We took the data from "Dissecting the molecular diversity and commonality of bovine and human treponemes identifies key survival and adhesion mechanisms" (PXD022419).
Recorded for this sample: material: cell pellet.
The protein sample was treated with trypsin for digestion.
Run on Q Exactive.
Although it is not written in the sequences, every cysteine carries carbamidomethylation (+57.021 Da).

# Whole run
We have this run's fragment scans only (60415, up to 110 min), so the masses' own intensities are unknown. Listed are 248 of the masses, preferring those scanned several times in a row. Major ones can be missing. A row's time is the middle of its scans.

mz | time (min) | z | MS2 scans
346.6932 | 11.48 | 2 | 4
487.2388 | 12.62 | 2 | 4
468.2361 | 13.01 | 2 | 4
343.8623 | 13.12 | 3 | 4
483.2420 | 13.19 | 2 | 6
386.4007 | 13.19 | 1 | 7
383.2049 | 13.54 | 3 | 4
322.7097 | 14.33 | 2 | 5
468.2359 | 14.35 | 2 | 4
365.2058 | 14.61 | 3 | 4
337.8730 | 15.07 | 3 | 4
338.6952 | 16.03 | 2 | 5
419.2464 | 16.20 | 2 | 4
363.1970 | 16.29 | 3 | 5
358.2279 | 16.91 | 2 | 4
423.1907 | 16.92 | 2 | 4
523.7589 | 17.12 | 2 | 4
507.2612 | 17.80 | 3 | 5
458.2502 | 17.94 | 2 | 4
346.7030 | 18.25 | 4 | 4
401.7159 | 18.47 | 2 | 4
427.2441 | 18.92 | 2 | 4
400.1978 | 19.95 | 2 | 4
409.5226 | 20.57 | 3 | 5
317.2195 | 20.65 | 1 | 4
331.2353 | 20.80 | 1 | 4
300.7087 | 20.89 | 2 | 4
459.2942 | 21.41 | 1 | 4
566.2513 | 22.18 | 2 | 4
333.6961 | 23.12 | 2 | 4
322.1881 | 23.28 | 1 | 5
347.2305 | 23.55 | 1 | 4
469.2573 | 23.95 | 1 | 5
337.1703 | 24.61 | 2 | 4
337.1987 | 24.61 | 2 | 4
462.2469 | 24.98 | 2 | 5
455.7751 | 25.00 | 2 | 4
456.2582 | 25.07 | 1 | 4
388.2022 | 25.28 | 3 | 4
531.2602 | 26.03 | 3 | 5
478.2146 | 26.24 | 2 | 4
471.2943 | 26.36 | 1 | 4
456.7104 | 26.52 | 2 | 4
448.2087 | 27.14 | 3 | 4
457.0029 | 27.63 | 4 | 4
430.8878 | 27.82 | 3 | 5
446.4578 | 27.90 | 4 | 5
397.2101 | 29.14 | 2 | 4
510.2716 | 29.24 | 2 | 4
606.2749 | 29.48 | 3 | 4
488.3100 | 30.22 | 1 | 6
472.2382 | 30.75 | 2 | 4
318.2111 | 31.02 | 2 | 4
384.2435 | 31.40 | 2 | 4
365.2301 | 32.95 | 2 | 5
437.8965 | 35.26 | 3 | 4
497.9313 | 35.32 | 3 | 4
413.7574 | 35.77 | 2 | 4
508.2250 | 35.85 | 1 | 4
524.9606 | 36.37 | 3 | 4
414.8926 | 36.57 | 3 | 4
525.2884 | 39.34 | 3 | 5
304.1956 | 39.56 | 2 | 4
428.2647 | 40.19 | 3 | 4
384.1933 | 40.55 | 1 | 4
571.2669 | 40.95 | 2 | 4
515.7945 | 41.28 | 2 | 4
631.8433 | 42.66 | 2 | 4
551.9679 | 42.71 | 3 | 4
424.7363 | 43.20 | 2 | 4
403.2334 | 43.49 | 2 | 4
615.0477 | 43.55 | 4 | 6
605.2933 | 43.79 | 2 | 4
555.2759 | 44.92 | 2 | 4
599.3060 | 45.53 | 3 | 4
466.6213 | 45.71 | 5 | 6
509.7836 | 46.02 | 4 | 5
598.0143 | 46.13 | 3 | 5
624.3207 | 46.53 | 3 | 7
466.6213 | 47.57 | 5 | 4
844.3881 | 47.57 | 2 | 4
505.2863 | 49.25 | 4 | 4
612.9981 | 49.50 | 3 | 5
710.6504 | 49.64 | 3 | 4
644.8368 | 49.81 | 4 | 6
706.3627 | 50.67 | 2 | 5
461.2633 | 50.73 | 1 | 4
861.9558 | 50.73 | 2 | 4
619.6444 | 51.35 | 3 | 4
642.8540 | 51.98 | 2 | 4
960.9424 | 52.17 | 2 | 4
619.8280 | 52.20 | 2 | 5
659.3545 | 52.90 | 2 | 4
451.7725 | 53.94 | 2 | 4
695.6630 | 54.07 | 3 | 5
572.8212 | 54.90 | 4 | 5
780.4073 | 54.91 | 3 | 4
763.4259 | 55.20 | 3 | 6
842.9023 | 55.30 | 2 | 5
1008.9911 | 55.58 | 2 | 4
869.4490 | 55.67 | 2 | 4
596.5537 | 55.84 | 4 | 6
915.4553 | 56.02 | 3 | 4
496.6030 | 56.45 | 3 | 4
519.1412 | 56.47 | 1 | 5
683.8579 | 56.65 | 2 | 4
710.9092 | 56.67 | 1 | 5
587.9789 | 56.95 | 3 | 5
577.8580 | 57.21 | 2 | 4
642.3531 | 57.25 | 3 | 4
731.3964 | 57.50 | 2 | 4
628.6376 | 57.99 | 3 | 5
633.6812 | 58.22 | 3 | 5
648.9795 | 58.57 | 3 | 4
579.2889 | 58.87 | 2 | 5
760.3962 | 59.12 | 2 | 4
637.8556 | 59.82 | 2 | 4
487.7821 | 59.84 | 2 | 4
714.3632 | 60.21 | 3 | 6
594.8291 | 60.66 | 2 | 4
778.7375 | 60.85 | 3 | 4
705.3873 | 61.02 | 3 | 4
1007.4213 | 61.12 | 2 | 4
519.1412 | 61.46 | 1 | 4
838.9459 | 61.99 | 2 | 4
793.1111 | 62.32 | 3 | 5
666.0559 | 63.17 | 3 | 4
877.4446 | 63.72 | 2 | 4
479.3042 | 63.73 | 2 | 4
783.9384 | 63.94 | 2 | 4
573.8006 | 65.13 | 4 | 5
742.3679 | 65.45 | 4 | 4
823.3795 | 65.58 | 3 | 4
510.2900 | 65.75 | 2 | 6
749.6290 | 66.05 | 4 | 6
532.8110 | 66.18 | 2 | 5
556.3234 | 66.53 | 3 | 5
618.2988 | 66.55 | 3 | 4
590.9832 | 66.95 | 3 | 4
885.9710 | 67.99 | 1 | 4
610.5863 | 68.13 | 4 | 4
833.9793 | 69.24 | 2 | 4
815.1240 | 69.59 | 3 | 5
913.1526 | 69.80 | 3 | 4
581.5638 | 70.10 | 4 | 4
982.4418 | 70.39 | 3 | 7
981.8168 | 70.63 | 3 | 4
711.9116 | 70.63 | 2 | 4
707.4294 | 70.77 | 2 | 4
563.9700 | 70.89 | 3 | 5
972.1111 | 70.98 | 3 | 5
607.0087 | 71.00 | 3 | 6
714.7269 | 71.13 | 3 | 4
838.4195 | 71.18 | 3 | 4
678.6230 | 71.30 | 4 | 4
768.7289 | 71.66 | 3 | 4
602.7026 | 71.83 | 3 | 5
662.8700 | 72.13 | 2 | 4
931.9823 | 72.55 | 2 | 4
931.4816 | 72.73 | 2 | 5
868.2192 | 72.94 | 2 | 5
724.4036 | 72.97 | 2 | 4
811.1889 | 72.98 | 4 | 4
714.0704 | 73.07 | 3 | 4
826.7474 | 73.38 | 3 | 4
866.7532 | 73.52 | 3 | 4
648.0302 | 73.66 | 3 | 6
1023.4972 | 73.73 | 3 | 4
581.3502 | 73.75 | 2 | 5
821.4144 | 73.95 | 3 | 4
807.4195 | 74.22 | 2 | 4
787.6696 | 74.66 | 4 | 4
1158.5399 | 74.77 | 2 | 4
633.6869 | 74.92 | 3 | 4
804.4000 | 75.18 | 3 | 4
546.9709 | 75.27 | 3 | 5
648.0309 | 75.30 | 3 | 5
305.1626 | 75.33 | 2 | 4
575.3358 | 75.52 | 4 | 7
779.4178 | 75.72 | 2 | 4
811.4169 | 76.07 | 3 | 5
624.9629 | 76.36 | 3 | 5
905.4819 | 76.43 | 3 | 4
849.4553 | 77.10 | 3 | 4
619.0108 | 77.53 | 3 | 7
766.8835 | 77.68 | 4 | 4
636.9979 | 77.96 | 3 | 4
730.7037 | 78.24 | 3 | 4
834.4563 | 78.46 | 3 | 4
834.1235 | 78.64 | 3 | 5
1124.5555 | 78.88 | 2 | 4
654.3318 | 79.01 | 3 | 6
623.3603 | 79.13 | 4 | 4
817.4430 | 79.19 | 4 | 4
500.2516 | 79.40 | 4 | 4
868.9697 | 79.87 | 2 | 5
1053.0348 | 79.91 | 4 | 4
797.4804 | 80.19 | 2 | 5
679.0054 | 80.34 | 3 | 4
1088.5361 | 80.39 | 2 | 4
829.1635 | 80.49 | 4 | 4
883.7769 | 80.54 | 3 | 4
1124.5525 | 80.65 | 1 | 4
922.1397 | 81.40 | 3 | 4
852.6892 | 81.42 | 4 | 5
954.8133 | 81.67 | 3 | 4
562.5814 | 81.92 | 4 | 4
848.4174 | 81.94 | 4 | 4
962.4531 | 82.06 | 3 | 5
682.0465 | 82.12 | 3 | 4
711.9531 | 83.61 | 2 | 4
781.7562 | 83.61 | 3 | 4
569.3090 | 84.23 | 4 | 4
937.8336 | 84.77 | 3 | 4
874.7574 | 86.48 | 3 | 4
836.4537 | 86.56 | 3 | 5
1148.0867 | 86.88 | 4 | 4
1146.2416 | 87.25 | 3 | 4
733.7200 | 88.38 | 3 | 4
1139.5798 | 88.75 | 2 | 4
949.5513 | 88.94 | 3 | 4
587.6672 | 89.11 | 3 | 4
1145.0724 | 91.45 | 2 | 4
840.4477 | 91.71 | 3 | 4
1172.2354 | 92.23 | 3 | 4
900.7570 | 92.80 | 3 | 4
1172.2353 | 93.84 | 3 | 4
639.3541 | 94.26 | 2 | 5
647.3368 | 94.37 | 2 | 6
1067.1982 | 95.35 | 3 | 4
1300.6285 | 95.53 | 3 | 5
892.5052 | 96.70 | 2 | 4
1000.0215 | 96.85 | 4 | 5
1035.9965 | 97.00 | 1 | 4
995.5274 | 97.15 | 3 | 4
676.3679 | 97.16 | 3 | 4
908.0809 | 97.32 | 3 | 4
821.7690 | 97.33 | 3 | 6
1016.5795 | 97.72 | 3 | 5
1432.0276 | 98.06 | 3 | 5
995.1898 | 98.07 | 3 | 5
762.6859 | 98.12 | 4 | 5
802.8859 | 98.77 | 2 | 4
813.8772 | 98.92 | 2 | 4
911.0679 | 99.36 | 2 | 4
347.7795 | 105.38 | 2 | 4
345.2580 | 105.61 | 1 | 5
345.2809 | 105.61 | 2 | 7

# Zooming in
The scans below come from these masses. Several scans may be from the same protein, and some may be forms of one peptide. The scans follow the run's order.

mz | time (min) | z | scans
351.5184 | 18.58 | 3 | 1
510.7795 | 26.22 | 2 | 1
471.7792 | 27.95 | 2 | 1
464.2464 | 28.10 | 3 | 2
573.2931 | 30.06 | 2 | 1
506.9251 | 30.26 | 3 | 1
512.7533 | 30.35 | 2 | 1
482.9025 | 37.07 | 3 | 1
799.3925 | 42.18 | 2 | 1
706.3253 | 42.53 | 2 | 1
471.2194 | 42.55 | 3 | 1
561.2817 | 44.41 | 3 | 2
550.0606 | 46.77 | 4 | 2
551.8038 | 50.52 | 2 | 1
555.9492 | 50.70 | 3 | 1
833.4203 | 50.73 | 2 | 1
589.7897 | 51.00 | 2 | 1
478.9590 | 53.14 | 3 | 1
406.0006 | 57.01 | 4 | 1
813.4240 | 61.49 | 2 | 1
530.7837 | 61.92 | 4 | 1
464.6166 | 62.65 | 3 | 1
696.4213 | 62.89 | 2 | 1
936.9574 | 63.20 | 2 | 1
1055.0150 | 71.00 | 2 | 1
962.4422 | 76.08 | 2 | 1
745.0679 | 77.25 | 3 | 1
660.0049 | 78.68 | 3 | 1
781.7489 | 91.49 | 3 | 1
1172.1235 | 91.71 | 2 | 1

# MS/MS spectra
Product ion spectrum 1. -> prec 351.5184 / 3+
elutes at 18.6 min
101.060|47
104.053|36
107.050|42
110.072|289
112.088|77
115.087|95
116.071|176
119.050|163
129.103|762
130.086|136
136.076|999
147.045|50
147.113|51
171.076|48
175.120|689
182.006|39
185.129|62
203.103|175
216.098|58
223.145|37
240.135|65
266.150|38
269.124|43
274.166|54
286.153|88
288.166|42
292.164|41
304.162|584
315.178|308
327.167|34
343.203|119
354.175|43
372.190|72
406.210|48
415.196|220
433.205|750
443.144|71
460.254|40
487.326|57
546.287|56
Matched peaks:
175.12: y1+ +R
304.16: y2+ +E
433.21: y3+ +E
546.29: y4+ +L
292.16: b2+ +YK
406.21: b3+ +N
286.15: y2-H2O+
415.20: y3-H2O+
372.19: y6-H2O++
216.10: int. NT
112.09: imm. R-NH3
136.08: imm. Y
Best hit: YKNTLEER
ID confidence: confident
Alternative assignments: -

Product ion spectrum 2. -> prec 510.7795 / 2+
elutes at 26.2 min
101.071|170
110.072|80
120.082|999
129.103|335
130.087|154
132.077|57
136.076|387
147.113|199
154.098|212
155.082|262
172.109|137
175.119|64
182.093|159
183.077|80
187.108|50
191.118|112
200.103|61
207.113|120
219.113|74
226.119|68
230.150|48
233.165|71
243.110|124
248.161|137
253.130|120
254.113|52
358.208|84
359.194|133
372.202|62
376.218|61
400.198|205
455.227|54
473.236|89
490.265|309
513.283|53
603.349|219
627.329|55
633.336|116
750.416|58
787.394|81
Matched peaks:
147.11: y1+ +K
248.16: y2+ +T
376.22: y3+ +Q
490.27: y4+ +N
603.35: y5+ +I
750.42: y6+ +F
200.10: b2+ +QA
129.10: y1-H2O+
130.09: y1-NH3+
230.15: y2-H2O+
358.21: y3-H2O+
359.19: y3-NH3+
473.24: y4-NH3+
182.09: b2-H2O+
183.08: b2-NH3+
253.13: b3-H2O+
254.11: b3-NH3+
400.20: b4-H2O+
513.28: b5-H2O+
627.33: b6-H2O+
101.07: a1+
172.11: a2+
191.12: int. AF-CO
219.11: int. AF
243.11: int. NQ
120.08: imm. F
Best hit: QAAFINQTK
ID confidence: confident
Alternative assignments: -

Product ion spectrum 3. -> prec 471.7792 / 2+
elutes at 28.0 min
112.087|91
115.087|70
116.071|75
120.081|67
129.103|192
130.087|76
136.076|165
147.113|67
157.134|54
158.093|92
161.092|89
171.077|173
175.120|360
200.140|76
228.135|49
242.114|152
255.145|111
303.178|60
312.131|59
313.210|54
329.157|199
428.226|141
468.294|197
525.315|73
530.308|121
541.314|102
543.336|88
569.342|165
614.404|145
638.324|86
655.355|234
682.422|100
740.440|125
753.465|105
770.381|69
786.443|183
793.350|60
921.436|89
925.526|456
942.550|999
Matched peaks:
175.12: y1+ +R
614.40: y5+
786.44: y7+ +GD
329.16: b3+ +RGD
428.23: b4+ +V
541.31: b5+ +L
655.36: b6+ +N
158.09: y1-NH3+
312.13: b3-NH3+
638.32: b6-NH3+
942.55: precursor+
112.09: imm. R-NH3
Best hit: RGDVLNIR
ID confidence: confident
Alternative assignments: -

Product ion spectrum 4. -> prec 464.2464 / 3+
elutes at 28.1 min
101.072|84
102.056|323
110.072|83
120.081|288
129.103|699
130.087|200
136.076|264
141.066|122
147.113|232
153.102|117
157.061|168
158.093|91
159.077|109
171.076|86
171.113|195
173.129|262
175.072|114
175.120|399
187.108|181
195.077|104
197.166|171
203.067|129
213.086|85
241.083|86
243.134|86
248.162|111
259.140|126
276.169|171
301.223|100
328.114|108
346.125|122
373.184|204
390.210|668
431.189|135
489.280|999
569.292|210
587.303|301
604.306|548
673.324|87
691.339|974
Matched peaks:
175.12: y1+ +R
276.17: y2+ +T
390.21: y3+ +N
489.28: y4+ +V
604.31: y5+ +D
691.34: y6+ +S
587.30: b5+
158.09: y1-NH3+
259.14: y2-NH3+
373.18: y3-NH3+
673.32: y6-H2O+
569.29: b5-H2O+
175.07: int. SD-CO
203.07: int. SD
243.13: int. IE
328.11: int. EES-H2O
346.13: int. EES
102.06: imm. E
Best hit: KIEESISDVNTR
ID confidence: confident
Alternative assignments: -

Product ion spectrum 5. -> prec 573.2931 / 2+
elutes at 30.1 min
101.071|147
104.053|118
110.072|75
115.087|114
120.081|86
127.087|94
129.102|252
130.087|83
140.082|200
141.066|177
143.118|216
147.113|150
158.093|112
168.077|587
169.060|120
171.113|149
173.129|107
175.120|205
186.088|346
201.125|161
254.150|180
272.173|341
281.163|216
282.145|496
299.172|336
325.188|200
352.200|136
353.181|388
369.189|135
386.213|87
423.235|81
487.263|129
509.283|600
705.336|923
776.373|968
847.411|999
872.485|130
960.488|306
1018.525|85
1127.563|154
Matched peaks:
175.12: y1+ +R
272.17: y2+ +P
386.21: y3+ +N
487.26: y4+ +T
705.34: y6+ +MS
776.37: y7+ +A
847.41: y8+ +A
960.49: y9+ +L
186.09: b2+ +QG
299.17: b3+ +L
369.19: y3-NH3+
168.08: b2-H2O+
169.06: b2-NH3+
281.16: b3-H2O+
282.15: b3-NH3+
352.20: b4-H2O+
353.18: b4-NH3+
423.24: b5-H2O+
101.07: a1+
158.09: a2+
143.12: int. GL-CO
171.11: int. GL
104.05: imm. M
Best hit: QGLAAMSTNPR
ID confidence: confident
Alternative assignments: -

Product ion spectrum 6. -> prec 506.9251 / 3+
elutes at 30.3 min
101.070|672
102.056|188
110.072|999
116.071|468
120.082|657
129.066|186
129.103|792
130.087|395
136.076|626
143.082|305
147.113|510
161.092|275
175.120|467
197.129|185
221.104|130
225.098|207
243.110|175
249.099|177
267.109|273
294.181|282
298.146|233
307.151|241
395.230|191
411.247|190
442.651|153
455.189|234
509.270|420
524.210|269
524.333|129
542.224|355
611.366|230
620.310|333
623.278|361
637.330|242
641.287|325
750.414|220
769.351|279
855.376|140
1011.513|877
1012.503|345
Matched peaks:
147.11: y1+ +K
294.18: y2+ +F
395.23: y3+ +T
509.27: y4+ +N
637.33: y5+ +Q
750.41: y6+ +I
455.19: b4+
542.22: b5+ +S
641.29: b6+ +V
769.35: b7+ +Q
129.10: y1-H2O+
130.09: y1-NH3+
620.31: y5-NH3+
524.21: b5-H2O+
623.28: b6-H2O+
161.09: a2+
225.10: int. HS
243.11: int. QN
249.10: int. EH-H2O
267.11: int. EH
101.07: imm. Q
102.06: imm. E
110.07: imm. H
120.08: imm. F
Best hit: STEHSVQIQNTFK
ID confidence: confident
Alternative assignments: -

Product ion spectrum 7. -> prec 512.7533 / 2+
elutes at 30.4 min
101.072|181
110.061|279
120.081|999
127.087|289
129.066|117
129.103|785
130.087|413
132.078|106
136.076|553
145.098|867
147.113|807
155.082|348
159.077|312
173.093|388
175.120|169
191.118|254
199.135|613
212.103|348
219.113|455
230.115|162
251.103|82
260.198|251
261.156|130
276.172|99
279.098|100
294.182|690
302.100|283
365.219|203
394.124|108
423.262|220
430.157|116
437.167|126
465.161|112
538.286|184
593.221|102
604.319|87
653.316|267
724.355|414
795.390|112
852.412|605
Matched peaks:
147.11: y1+ +K
260.20: y2+ +L
423.26: y3+ +Y
538.29: y4+ +D
653.32: y5+ +D
724.36: y6+ +A
795.39: y7+ +A
852.41: y8+ +G
173.09: b2+ +AT
230.12: b3+ +G
129.10: y1-H2O+
130.09: y1-NH3+
155.08: b2-H2O+
212.10: b3-H2O+
145.10: a2+
101.07: int. GA-CO
129.07: int. GA
159.08: int. TG
251.10: int. DY-CO
279.10: int. DY
302.10: int. ADD
394.12: int. DDY
465.16: int. ADDY
136.08: imm. Y
Best hit: ATGAADDYLK
ID confidence: confident
Alternative assignments: -

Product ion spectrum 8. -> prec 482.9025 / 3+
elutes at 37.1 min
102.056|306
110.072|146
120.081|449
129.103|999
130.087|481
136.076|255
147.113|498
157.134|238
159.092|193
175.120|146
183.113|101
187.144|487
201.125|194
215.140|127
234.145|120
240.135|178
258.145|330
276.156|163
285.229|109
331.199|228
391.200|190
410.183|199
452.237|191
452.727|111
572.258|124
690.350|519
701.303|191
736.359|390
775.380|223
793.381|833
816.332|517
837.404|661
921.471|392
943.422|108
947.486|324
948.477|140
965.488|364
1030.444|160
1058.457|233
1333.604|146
Matched peaks:
147.11: y1+ +K
276.16: y2+ +E
452.24: y7++
1333.60: y10+ +DEW
129.10: y1-H2O+
130.09: y1-NH3+
258.15: y2-H2O+
201.13: a2+
102.06: imm. E
159.09: imm. W
Best hit: IDEWRNDLEEK
ID confidence: probable
Alternative assignments: -

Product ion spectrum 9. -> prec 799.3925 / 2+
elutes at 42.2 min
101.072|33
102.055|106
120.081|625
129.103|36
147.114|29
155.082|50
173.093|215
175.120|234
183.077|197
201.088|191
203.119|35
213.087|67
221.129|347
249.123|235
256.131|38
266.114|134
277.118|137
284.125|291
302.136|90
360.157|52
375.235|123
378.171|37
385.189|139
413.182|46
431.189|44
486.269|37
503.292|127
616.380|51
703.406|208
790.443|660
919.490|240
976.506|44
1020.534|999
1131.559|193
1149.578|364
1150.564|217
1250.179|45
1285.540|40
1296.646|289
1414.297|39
Matched peaks:
175.12: y1+ +R
375.24: y3+ +TV
503.29: y4+ +Q
616.38: y5+ +L
703.41: y6+ +S
790.44: y7+ +S
919.49: y8+ +E
1020.53: y9+ +T
1149.58: y10+ +E
1296.65: y11+ +F
201.09: b2+ +EA
302.14: b3+ +T
486.27: y4-NH3+
1131.56: y10-H2O+
183.08: b2-H2O+
284.13: b3-H2O+
431.19: b4-H2O+
102.06: a1+
173.09: a2+
221.13: int. TF-CO
249.12: int. TF
277.12: int. FE
101.07: imm. Q
120.08: imm. F
Best hit: EATFETESSLQTVR
ID confidence: confident
Alternative assignments: -

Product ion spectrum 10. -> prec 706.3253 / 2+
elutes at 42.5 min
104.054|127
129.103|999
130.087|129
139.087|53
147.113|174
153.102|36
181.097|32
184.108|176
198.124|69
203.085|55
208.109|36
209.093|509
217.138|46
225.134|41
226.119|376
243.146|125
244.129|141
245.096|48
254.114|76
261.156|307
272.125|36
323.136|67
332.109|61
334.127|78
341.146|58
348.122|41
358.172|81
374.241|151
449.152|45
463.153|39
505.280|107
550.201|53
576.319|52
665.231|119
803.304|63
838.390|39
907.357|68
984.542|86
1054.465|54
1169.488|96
Matched peaks:
147.11: y1+ +K
261.16: y2+ +N
374.24: y3+ +L
505.28: y4+ +M
576.32: y5+ +A
838.39: y7+ +MM
1054.47: y9+ +TD
1169.49: y10+ +D
243.15: b2+ +NK
358.17: b3+ +D
907.36: b8+
129.10: y1-H2O+
130.09: y1-NH3+
244.13: y2-NH3+
225.13: b2-H2O+
226.12: b2-NH3+
341.15: b3-NH3+
203.09: int. MA
332.11: int. DTD
334.13: int. MMA
348.12: int. TDM
449.15: int. DMMA
463.15: int. DTDM
104.05: imm. M
Best hit: NKDTDMMAMLNK
ID confidence: confident
Alternative assignments: -

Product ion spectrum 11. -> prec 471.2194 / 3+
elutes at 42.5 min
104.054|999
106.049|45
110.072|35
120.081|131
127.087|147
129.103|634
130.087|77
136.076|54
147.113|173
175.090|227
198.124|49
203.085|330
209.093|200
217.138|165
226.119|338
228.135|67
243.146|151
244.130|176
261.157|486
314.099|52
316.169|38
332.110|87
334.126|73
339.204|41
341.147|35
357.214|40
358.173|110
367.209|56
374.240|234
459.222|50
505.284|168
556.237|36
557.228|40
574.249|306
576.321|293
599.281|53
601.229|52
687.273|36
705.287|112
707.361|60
Same neutral mass as scan 10, at another charge and at about the same time. Recurring here: scan 10's b2+, b3+, y1+, y2+, y3+, y4+ and y5+.
Matched peaks:
147.11: y1+ +K
261.16: y2+ +N
374.24: y3+ +L
505.28: y4+ +M
576.32: y5+ +A
707.36: y6+ +M
243.15: b2+ +NK
358.17: b3+ +D
459.22: b4+ +T
574.25: b5+ +D
705.29: b6+ +M
129.10: y1-H2O+
130.09: y1-NH3+
244.13: y2-NH3+
357.21: y3-NH3+
226.12: b2-NH3+
341.15: b3-NH3+
556.24: b5-H2O+
557.23: b5-NH3+
687.27: b6-H2O+
175.09: int. MA-CO
203.09: int. MA
228.14: int. LN
314.10: int. DTD-H2O
316.17: int. AML
332.11: int. DTD
334.13: int. MMA
104.05: imm. M
Best hit: NKDTDMMAMLNK
ID confidence: confident
Alternative assignments: -

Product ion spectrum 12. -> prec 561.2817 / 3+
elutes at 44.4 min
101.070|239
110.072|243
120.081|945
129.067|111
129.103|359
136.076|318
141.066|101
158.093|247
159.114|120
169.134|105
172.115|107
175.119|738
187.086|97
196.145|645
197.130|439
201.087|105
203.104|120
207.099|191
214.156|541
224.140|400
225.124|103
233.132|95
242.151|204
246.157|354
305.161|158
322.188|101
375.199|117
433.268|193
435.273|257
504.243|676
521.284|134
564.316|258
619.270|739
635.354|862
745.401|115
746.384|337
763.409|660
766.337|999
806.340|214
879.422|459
Matched peaks:
175.12: y1+ +R
322.19: y2+ +F
435.27: y3+ +L
564.32: y4+ +E
635.35: y5+ +A
763.41: y6+ +Q
806.34: b7+
158.09: y1-NH3+
305.16: y2-NH3+
745.40: y6-H2O+
746.38: y6-NH3+
159.11: a2+
101.07: imm. Q
120.08: imm. F
Best hit: VSKDDM(ox)NLQAELFR
ID confidence: confident
Alternative assignments: -

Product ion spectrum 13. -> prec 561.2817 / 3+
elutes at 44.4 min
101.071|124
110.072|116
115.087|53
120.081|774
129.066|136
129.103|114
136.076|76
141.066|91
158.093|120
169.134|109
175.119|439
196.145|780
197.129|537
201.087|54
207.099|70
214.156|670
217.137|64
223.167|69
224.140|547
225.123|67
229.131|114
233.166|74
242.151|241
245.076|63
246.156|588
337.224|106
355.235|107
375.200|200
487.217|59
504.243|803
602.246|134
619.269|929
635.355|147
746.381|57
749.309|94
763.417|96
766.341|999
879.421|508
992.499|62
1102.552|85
Same precursor as scan 12 and at about the same time. The peaks in common include scan 12's y1+, y5+ and y6+.
Matched peaks:
175.12: y1+ +R
635.36: y5+
763.42: y6+ +Q
158.09: y1-NH3+
746.38: y6-NH3+
101.07: imm. Q
120.08: imm. F
Best hit: VSKDDM(ox)NLQAELFR
ID confidence: possible
Alternative assignments: -

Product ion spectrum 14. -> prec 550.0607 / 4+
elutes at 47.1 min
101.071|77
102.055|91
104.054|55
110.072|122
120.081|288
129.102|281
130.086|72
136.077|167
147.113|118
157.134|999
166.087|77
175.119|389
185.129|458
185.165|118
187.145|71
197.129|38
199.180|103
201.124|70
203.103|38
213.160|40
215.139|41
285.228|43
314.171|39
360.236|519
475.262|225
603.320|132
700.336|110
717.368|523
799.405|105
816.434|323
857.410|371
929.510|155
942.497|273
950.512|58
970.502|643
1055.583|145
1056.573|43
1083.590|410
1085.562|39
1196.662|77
Matched peaks: no assignments
Best hit: none found
Several fragments fit a peptide of similar m/z: ALITEGLRGDGAILVNQDGKR [z=4] - y1+ 175.12, b2+ 185.13, y3+ 360.24, y4+ 475.26, y5+ 603.32, y6+ 717.37, y7+ 816.43, y8+ 929.51

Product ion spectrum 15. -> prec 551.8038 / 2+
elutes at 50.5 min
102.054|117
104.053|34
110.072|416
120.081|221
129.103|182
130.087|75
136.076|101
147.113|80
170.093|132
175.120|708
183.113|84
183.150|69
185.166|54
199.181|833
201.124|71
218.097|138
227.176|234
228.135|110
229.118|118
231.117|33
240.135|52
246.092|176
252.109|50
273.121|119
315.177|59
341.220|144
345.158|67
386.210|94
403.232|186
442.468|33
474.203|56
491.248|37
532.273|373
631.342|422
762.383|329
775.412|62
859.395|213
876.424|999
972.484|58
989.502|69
Matched peaks:
175.12: y1+ +R
403.23: y3+ +ID
532.27: y4+ +E
631.34: y5+ +V
762.38: y6+ +M
876.42: y7+ +N
989.50: y8+ +L
227.18: b2+ +LL
341.22: b3+ +N
273.12: y2-NH3+
386.21: y3-NH3+
859.40: y7-NH3+
972.48: y8-NH3+
199.18: a2+
201.12: int. VE-CO
218.10: int. NM-CO
228.14: int. LN
229.12: int. VE
231.12: int. MV
246.09: int. NM
345.16: int. NMV
474.20: int. NMVE
102.05: imm. E
104.05: imm. M
Best hit: LLNMVEIDR
ID confidence: confident
Alternative assignments: -

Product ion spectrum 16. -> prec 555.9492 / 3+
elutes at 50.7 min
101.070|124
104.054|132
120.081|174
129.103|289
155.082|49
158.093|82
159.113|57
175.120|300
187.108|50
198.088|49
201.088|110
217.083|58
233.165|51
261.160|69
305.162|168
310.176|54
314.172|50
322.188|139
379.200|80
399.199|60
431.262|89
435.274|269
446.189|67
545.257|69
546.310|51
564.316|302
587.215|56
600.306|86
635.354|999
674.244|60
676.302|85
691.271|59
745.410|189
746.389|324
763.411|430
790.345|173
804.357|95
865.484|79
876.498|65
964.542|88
Compared with scan 12, the neutral mass is about 16.00 Da lighter. Shared peaks include scan 12's y1+, y2+, y3+, y4+, y5+ and y6+. Shifted by that mass: scan 12's b7+ to 790.35.
Matched peaks:
175.12: y1+ +R
322.19: y2+ +F
435.27: y3+ +L
564.32: y4+ +E
635.35: y5+ +A
763.41: y6+ +Q
876.50: y7+ +L
187.11: b2+ +VS
545.26: b5+ +KDD
676.30: b6+ +M
790.35: b7+ +N
158.09: y1-NH3+
305.16: y2-NH3+
546.31: y4-H2O+
746.39: y6-NH3+
159.11: a2+
201.09: int. AE
233.17: int. LF-CO
261.16: int. LF
314.17: int. AEL
446.19: int. SKDD
101.07: imm. Q
104.05: imm. M
120.08: imm. F
Best hit: VSKDDMNLQAELFR
ID confidence: confident
Alternative assignments: -

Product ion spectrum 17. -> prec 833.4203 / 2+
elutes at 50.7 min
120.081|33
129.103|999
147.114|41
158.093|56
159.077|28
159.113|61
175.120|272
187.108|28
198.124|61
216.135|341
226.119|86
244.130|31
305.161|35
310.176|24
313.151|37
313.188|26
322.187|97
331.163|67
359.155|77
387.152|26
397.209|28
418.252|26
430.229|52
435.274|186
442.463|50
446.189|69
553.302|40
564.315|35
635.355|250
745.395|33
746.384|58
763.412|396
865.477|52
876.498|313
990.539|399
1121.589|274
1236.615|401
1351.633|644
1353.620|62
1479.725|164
The same neutral mass as scan 16, in a different charge state and at about the same time. Recurring here: that scan's b2+, y1+, y2+, y3+, y4+, y5+, y6+ and y7+.
Matched peaks:
175.12: y1+ +R
322.19: y2+ +F
435.27: y3+ +L
564.32: y4+ +E
635.36: y5+ +A
763.41: y6+ +Q
876.50: y7+ +L
990.54: y8+ +N
1121.59: y9+ +M
1236.62: y10+ +D
1351.63: y11+ +D
1479.73: y12+ +K
187.11: b2+ +VS
430.23: b4+ +KD
158.09: y1-NH3+
305.16: y2-NH3+
418.25: y3-NH3+
745.40: y6-H2O+
746.38: y6-NH3+
159.11: a2+
198.12: int. SK-H2O
216.14: int. SK
244.13: int. KD
313.15: int. SKD-H2O
313.19: int. LQA
331.16: int. SKD
359.16: int. KDD
446.19: int. SKDD
120.08: imm. F
Best hit: VSKDDMNLQAELFR
ID confidence: confident
Alternative assignments: -

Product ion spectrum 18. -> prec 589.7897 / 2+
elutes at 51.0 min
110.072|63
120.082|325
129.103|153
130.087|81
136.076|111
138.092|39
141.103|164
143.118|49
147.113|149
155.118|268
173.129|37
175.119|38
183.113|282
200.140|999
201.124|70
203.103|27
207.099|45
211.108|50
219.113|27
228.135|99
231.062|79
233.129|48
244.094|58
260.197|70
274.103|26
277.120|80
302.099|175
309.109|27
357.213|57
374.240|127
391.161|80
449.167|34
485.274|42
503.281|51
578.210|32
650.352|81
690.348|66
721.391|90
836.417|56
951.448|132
Matched peaks:
147.11: y1+ +K
260.20: y2+ +L
374.24: y3+ +N
503.28: y4+ +E
650.35: y5+ +F
721.39: y6+ +A
836.42: y7+ +D
951.45: y8+ +D
228.14: b2+ +NI
129.10: y1-H2O+
130.09: y1-NH3+
357.21: y3-NH3+
485.27: y4-H2O+
211.11: b2-NH3+
200.14: a2+
219.11: int. AF
231.06: int. DD
244.09: int. EN
277.12: int. FE
302.10: int. DDA
391.16: int. FEN
449.17: int. DDAF
120.08: imm. F
Best hit: NIDDAFENLK
ID confidence: confident
Alternative assignments: -

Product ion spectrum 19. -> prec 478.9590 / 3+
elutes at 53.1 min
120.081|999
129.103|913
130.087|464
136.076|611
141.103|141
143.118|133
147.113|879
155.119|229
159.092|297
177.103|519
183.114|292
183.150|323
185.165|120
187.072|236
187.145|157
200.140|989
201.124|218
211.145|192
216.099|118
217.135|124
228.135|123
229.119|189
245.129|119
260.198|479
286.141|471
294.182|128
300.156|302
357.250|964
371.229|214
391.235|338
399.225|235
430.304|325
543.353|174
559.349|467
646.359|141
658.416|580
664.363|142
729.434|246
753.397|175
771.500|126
Matched peaks:
147.11: y1+ +K
260.20: y2+ +I
187.15: y3++ +L
430.30: y4+ +G
559.35: y5+ +E
658.42: y6+ +V
771.50: y7+ +I
200.14: b2+ +AK
664.36: b6+
129.10: y1-H2O+
130.09: y1-NH3+
183.11: b2-NH3+
141.10: b3-H2O++
646.36: b6-H2O+
187.07: int. EG
201.12: int. VT
229.12: int. VE
286.14: int. VEG
300.16: int. EGL
399.23: int. IVEG
136.08: imm. Y
Best hit: AKVTYTIVEGLIK
ID confidence: confident
Alternative assignments: -

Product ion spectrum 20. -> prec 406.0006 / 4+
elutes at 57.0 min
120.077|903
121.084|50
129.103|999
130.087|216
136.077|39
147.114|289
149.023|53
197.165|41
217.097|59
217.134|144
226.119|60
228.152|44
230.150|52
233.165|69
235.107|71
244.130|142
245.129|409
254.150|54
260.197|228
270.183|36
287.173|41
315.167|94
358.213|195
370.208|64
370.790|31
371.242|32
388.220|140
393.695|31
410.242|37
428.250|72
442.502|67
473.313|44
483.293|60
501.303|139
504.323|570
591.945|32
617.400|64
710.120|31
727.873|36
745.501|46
Matched peaks:
147.11: y1+ +K
260.20: y2+ +I
504.32: y4+ +PF
617.40: y5+ +I
745.50: y6+ +K
230.15: b2+ +TK
287.17: b3+ +G
388.22: b4+ +T
501.30: b5+ +I
129.10: y1-H2O+
130.09: y1-NH3+
370.21: b4-H2O+
483.29: b5-H2O+
473.31: a5+
358.21: int. IPF
Best hit: TKGTIIFDKIPFIK
ID confidence: confident
Alternative assignments: -

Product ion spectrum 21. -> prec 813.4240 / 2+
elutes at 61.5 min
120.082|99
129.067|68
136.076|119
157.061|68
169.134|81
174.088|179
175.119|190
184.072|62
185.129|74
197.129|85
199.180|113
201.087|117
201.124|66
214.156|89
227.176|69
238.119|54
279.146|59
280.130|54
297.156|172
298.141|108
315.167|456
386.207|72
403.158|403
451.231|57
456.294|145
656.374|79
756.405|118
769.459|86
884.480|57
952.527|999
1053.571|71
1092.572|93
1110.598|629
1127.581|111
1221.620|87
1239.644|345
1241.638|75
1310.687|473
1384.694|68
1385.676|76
Matched peaks:
175.12: y1+ +R
456.29: y4+ +PLA
656.37: y6+ +AE
769.46: y7+ +I
884.48: y8+ +D
1127.58: y10+ +GW
1384.69: y13+ +GAE
214.16: a2+
Best hit: QLGAEGWDIAEPLAR
ID confidence: probable
Alternative assignments: -
Likely co-fragmented peptide: NSLAEGTPVTFSVFR [z=2] - b3+ 315.17, b4+ 386.21, y6+ 756.41, y8+ 952.53, y9+ 1053.57, y10+ 1110.60, y11+ 1239.64

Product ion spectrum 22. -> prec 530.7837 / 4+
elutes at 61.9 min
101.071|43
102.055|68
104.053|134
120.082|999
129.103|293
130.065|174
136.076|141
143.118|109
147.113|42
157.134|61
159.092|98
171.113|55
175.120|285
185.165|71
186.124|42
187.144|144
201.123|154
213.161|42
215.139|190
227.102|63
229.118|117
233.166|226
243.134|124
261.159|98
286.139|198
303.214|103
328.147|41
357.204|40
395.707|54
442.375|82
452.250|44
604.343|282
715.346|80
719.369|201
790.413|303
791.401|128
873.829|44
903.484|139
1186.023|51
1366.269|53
Matched peaks:
175.12: y1+ +R
303.21: y2+ +K
604.34: y5+ +TAE
719.37: y6+ +D
790.41: y7+ +A
395.71: y7++
903.48: y8+ +L
452.25: y8++
715.35: b7+
186.12: int. GK
215.14: int. IE-CO
227.10: int. PE
233.17: int. LF-CO
243.13: int. IE
261.16: int. LF
102.06: imm. E
104.05: imm. M
120.08: imm. F
Best hit: MGKPETAIELFLADTAEKR
ID confidence: probable
Alternative assignments: -

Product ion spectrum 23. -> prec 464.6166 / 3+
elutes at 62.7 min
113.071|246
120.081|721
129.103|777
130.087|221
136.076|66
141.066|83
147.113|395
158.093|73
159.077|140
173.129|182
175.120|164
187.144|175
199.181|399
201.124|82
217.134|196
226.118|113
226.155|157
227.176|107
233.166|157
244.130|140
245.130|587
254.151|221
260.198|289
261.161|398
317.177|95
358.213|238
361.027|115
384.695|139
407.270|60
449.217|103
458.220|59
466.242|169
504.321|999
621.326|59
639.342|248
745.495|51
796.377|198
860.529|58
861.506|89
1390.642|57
Compared with scan 20, this peptide measures about 229.15 Da lighter. Recurring here: that scan's y1+, y2+, y4+ and y6+. Moved by the same mass: that scan's b4+ to 159.08 (b2+ here).
Matched peaks:
147.11: y1+ +K
260.20: y2+ +I
407.27: y3+ +F
504.32: y4+ +P
745.50: y6+ +KI
860.53: y7+ +D
159.08: b2+ +GT
129.10: y1-H2O+
130.09: y1-NH3+
141.07: b2-H2O+
254.15: b3-H2O+
358.21: int. IPF
120.08: imm. F
Best hit: GTIIFDKIPFIK
ID confidence: confident
Alternative assignments: -

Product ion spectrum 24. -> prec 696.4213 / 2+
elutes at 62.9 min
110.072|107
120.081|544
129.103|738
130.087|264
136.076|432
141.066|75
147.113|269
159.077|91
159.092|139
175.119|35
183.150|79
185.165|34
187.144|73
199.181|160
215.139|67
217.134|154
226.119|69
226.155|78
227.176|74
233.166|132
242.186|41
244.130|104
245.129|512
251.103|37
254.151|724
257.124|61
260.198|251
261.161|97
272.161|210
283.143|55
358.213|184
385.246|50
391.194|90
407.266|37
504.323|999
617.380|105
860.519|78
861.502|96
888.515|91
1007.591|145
Same neutral mass as scan 23, at another charge and at about the same time. The peaks in common include that scan's b2+, y1+, y2+, y3+, y4+ and y7+.
Matched peaks:
147.11: y1+ +K
260.20: y2+ +I
407.27: y3+ +F
504.32: y4+ +P
860.52: y7+ +DKI
1007.59: y8+ +F
617.38: y10++ +II
159.08: b2+ +GT
272.16: b3+ +I
385.25: b4+ +I
888.52: b8+
129.10: y1-H2O+
130.09: y1-NH3+
242.19: y2-H2O+
141.07: b2-H2O+
254.15: b3-H2O+
187.14: int. TI-CO
199.18: int. II-CO
215.14: int. TI
217.13: int. PF-CO
227.18: int. II
233.17: int. IF-CO
244.13: int. DK
245.13: int. PF
261.16: int. IF
358.21: int. IPF
120.08: imm. F
Best hit: GTIIFDKIPFIK
ID confidence: confident
Alternative assignments: -

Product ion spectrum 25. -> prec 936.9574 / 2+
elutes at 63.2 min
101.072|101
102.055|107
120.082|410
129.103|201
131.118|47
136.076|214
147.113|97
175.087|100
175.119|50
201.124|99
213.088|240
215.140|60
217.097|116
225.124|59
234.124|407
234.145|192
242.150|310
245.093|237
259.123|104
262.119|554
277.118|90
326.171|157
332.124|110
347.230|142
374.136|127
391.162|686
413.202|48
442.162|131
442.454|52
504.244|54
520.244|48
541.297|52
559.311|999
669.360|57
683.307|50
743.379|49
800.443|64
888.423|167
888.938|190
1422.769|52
Matched peaks:
147.11: y1+ +K
234.15: y2+ +S
347.23: y3+ +I
559.31: y5+ +PD
262.12: b2+ +NF
391.16: b3+ +E
504.24: b4+ +L
129.10: y1-H2O+
541.30: y5-H2O+
669.36: y6-H2O+
245.09: b2-NH3+
374.14: b3-NH3+
234.12: a2+
201.12: int. IS
213.09: int. PD
242.15: int. LQ
277.12: int. FE
326.17: int. PDI
413.20: int. PDIS
442.16: int. YYD
520.24: int. YDLQ
101.07: imm. Q
102.06: imm. E
120.08: imm. F
136.08: imm. Y
Best hit: NFELQYYDLQPDISK
ID confidence: confident
Alternative assignments: -

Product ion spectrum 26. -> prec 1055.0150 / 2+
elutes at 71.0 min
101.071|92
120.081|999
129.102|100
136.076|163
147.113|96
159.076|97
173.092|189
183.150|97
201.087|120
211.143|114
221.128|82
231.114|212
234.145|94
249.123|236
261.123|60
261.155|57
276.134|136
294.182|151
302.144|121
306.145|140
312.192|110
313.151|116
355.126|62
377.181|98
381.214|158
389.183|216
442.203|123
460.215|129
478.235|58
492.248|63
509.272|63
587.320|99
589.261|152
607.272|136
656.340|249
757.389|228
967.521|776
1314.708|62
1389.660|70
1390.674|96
Matched peaks:
147.11: y1+ +K
234.15: y2+ +S
381.21: y3+ +F
509.27: y4+ +Q
656.34: y5+ +F
757.39: y6+ +T
967.52: y8+ +PL
1389.66: y12+
159.08: b2+ +SA
306.15: b3+ +F
478.24: b5+ +TA
607.27: b6+ +E
129.10: y1-H2O+
492.25: y4-NH3+
389.18: b4-H2O+
460.22: b5-H2O+
589.26: b6-H2O+
173.09: int. TA
183.15: int. PL-CO
201.09: int. AE
211.14: int. PL
221.13: int. FT-CO
231.11: int. FT-H2O
249.12: int. FT
261.12: int. YP
276.13: int. FQ
294.18: int. PLT-H2O
312.19: int. PLT
377.18: int. TFQ
587.32: int. PLTFQ
101.07: imm. Q
120.08: imm. F
136.08: imm. Y
1390.67: y12+ M+1
Best hit: SAFTAEIGDSYPLTFQFSK
ID confidence: confident
Alternative assignments: -

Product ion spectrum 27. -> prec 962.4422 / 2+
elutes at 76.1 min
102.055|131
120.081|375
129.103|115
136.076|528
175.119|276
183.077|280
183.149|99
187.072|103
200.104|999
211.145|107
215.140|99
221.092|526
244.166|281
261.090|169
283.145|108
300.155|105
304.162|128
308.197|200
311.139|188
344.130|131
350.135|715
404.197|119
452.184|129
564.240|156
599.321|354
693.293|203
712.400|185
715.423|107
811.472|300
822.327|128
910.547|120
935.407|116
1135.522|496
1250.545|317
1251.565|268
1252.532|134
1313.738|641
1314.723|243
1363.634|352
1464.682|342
Matched peaks:
175.12: y1+ +R
304.16: y2+ +E
564.24: y4+ +ME
693.29: y5+ +E
822.33: y6+ +E
935.41: y7+ +L
1135.52: y9+ +SL
1250.55: y10+ +D
1363.63: y11+ +I
1464.68: y12+ +T
200.10: b2+ +AQ
183.08: b2-NH3+
102.06: imm. E
Best hit: AQMETIDSLLEEMEER
ID confidence: confident
Alternative assignments: -

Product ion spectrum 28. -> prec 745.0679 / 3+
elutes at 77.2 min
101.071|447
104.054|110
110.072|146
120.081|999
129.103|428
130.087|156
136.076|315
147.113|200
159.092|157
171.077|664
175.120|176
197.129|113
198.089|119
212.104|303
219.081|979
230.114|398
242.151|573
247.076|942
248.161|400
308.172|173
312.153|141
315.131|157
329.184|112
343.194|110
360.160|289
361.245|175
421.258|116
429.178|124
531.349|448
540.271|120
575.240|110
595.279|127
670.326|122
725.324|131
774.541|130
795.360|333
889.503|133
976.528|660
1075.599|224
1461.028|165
Matched peaks:
147.11: y1+ +K
248.16: y2+ +T
361.25: y3+ +L
531.35: y5+ +GL
889.50: y8+ +TQE
976.53: y9+ +S
1075.60: y10+ +V
247.08: b2+ +DM
360.16: b3+ +I
129.10: y1-H2O+
130.09: y1-NH3+
670.33: b6-H2O+
219.08: a2+
212.10: int. QT-H2O
230.11: int. QT
242.15: int. IQ
315.13: int. QEG
329.18: int. IQS
101.07: imm. Q
104.05: imm. M
Best hit: DMIQSLQTQIVSTQEGLLTK
ID confidence: confident
Alternative assignments: -

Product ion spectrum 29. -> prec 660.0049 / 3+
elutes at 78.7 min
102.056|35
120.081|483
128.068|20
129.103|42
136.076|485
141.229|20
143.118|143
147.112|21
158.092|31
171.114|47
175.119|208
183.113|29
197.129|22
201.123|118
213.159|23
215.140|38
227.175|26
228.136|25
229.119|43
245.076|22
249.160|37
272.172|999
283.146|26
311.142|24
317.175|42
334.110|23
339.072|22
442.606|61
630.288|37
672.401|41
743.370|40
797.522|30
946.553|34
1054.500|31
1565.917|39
Matched peaks:
175.12: y1+ +R
272.17: y2+ +P
630.29: y5+ +END
743.37: y6+ +L
171.11: b2+ +GI
158.09: y1-NH3+
143.12: a2+
201.12: int. DI-CO
227.18: int. II
228.14: int. IN
229.12: int. DI
245.08: int. ED
283.15: int. FY-CO
311.14: int. FY
102.06: imm. E
120.08: imm. F
136.08: imm. Y
Best hit: GIINGEDILFYLENDPR
ID confidence: probable
Alternative assignments: -

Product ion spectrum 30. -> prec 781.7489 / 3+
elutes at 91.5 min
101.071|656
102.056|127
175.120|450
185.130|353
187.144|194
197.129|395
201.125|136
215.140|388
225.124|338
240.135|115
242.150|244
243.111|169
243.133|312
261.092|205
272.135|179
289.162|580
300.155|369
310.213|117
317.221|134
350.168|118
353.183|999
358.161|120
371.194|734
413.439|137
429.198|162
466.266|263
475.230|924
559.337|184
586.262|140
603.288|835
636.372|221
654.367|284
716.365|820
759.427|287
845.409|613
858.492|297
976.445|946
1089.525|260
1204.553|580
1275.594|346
Matched peaks:
175.12: y1+ +R
289.16: y2+ +N
475.23: y4+ +GE
603.29: y5+ +Q
716.37: y6+ +L
845.41: y7+ +E
976.45: y8+ +M
1089.53: y9+ +L
1204.55: y10+ +D
1275.59: y11+ +A
243.13: b2+ +EL
371.19: b3+ +Q
272.14: y2-NH3+
586.26: y5-NH3+
350.17: y6-NH3++
225.12: b2-H2O+
353.18: b3-H2O+
466.27: b4-H2O+
636.37: b6-H2O+
102.06: a1+
215.14: a2+
185.13: int. AL
201.13: int. LS
242.15: int. LQ
261.09: int. ME
300.16: int. IAD
101.07: imm. Q
Best hit: ELQLVALSTIADLMELQGENR
ID confidence: confident
Alternative assignments: -

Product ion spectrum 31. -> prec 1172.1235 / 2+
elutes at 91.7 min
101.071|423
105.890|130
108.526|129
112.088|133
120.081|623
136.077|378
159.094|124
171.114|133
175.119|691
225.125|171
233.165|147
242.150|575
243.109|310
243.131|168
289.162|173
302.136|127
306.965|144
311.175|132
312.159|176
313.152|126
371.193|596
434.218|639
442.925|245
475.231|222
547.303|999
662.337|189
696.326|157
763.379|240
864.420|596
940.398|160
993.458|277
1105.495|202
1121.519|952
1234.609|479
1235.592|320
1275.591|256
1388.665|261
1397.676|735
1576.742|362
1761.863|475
Same neutral mass as scan 30, at another charge and at about the same time. Recurring here: scan 30's b2+, b3+, y1+, y2+, y4+ and y11+.
Matched peaks:
175.12: y1+ +R
289.16: y2+ +N
475.23: y4+ +GE
1275.59: y11+
1388.67: y12+ +I
1576.74: y14+ +ST
243.13: b2+ +EL
371.19: b3+ +Q
225.13: b2-H2O+
101.07: imm. Q
112.09: imm. R-NH3
Best hit: ELQLVALSTIADLMELQGENR
ID confidence: probable
Alternative assignments: -

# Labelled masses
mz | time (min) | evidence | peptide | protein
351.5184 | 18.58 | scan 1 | YKNTLEER | Uncharacterized protein (A0A0B7GW31)
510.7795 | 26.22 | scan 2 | QAAFINQTK | Uncharacterized protein (A0A0B7GW31)
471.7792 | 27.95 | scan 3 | RGDVLNIR | Uncharacterized protein (A0A0B7GW31)
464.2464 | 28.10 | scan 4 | KIEESISDVNTR | Uncharacterized protein (A0A0B7GW31)
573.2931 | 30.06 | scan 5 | QGLAAMSTNPR | recJ
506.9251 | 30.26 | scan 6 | STEHSVQIQNTFK | Uncharacterized protein (A0A0B7GW31)
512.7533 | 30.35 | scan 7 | ATGAADDYLK | Lipoprotein (A0A0B7H1G7)
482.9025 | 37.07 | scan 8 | IDEWRNDLEEK | Uncharacterized protein (A0A0B7GW31)
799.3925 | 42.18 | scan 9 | EATFETESSLQTVR | Uncharacterized protein (A0A0B7GW31)
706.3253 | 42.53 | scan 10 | NKDTDMMAMLNK | Lipoprotein (A0A0B7H1G7)
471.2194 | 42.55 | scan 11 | NKDTDMMAMLNK | Lipoprotein (A0A0B7H1G7)
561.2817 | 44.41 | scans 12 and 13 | VSKDDM(ox)NLQAELFR | Lipoprotein (A0A0B7H1G7)
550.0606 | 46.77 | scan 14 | unknown | -
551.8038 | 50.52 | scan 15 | LLNMVEIDR | recJ
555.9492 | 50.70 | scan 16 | VSKDDMNLQAELFR | Lipoprotein (A0A0B7H1G7)
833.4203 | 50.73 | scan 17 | VSKDDMNLQAELFR | Lipoprotein (A0A0B7H1G7)
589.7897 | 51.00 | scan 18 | NIDDAFENLK | Uncharacterized protein (A0A0B7GW31)
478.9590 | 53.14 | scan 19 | AKVTYTIVEGLIK | Lipoprotein (A0A0B7H1G7)
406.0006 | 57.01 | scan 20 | TKGTIIFDKIPFIK | Lipoprotein (A0A0B7H1G7)
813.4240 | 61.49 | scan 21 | QLGAEGWDIAEPLAR | recJ
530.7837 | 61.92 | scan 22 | MGKPETAIELFLADTAEKR | recJ
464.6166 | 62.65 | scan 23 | GTIIFDKIPFIK | Lipoprotein (A0A0B7H1G7)
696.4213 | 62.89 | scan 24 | GTIIFDKIPFIK | Lipoprotein (A0A0B7H1G7)
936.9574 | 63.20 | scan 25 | NFELQYYDLQPDISK | recJ
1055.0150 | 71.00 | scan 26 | SAFTAEIGDSYPLTFQFSK | Lipoprotein (A0A0B7H1G7)
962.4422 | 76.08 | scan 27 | AQMETIDSLLEEMEER | Uncharacterized protein (A0A0B7GW31)
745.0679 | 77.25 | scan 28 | DMIQSLQTQIVSTQEGLLTK | Uncharacterized protein (A0A0B7GW31)
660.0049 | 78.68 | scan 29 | GIINGEDILFYLENDPR | recJ
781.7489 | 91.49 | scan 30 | ELQLVALSTIADLMELQGENR | recJ
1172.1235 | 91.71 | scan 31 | ELQLVALSTIADLMELQGENR | recJ

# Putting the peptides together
- Scans 1, 2, 3, 4, 6, 8, 9, 18, 27 and 28: 10 peptides of Uncharacterized protein (FUT82_04485, A0A0B7GW31, Treponema phagedenis). These scans cover residues 249-256, 322-334, 496-514, 754-787, 806-814, 918-929, 946-955 and 997-1012 of its 1103 residues.
- Scans 5, 15, 21, 22, 25, 29, 30 and 31: 7 peptides of Single-stranded-DNA-specific exonuclease RecJ (recJ, A0A0B7GSF0, Treponema phagedenis). These scans cover residues 34-50, 235-243, 288-302, 357-377, 382-392, 428-446 and 462-476 of its 709 residues.
- Scans 7, 10, 11, 12, 16, 17, 19, 20, 23, 24 and 26: 7 peptides of Lipoprotein (FUT82_03745, A0A0B7H1G7, Treponema phagedenis). These scans cover residues 32-41, 44-62, 120-145, 164-177 and 193-205 of its 205 residues. Scan 13 may belong here too.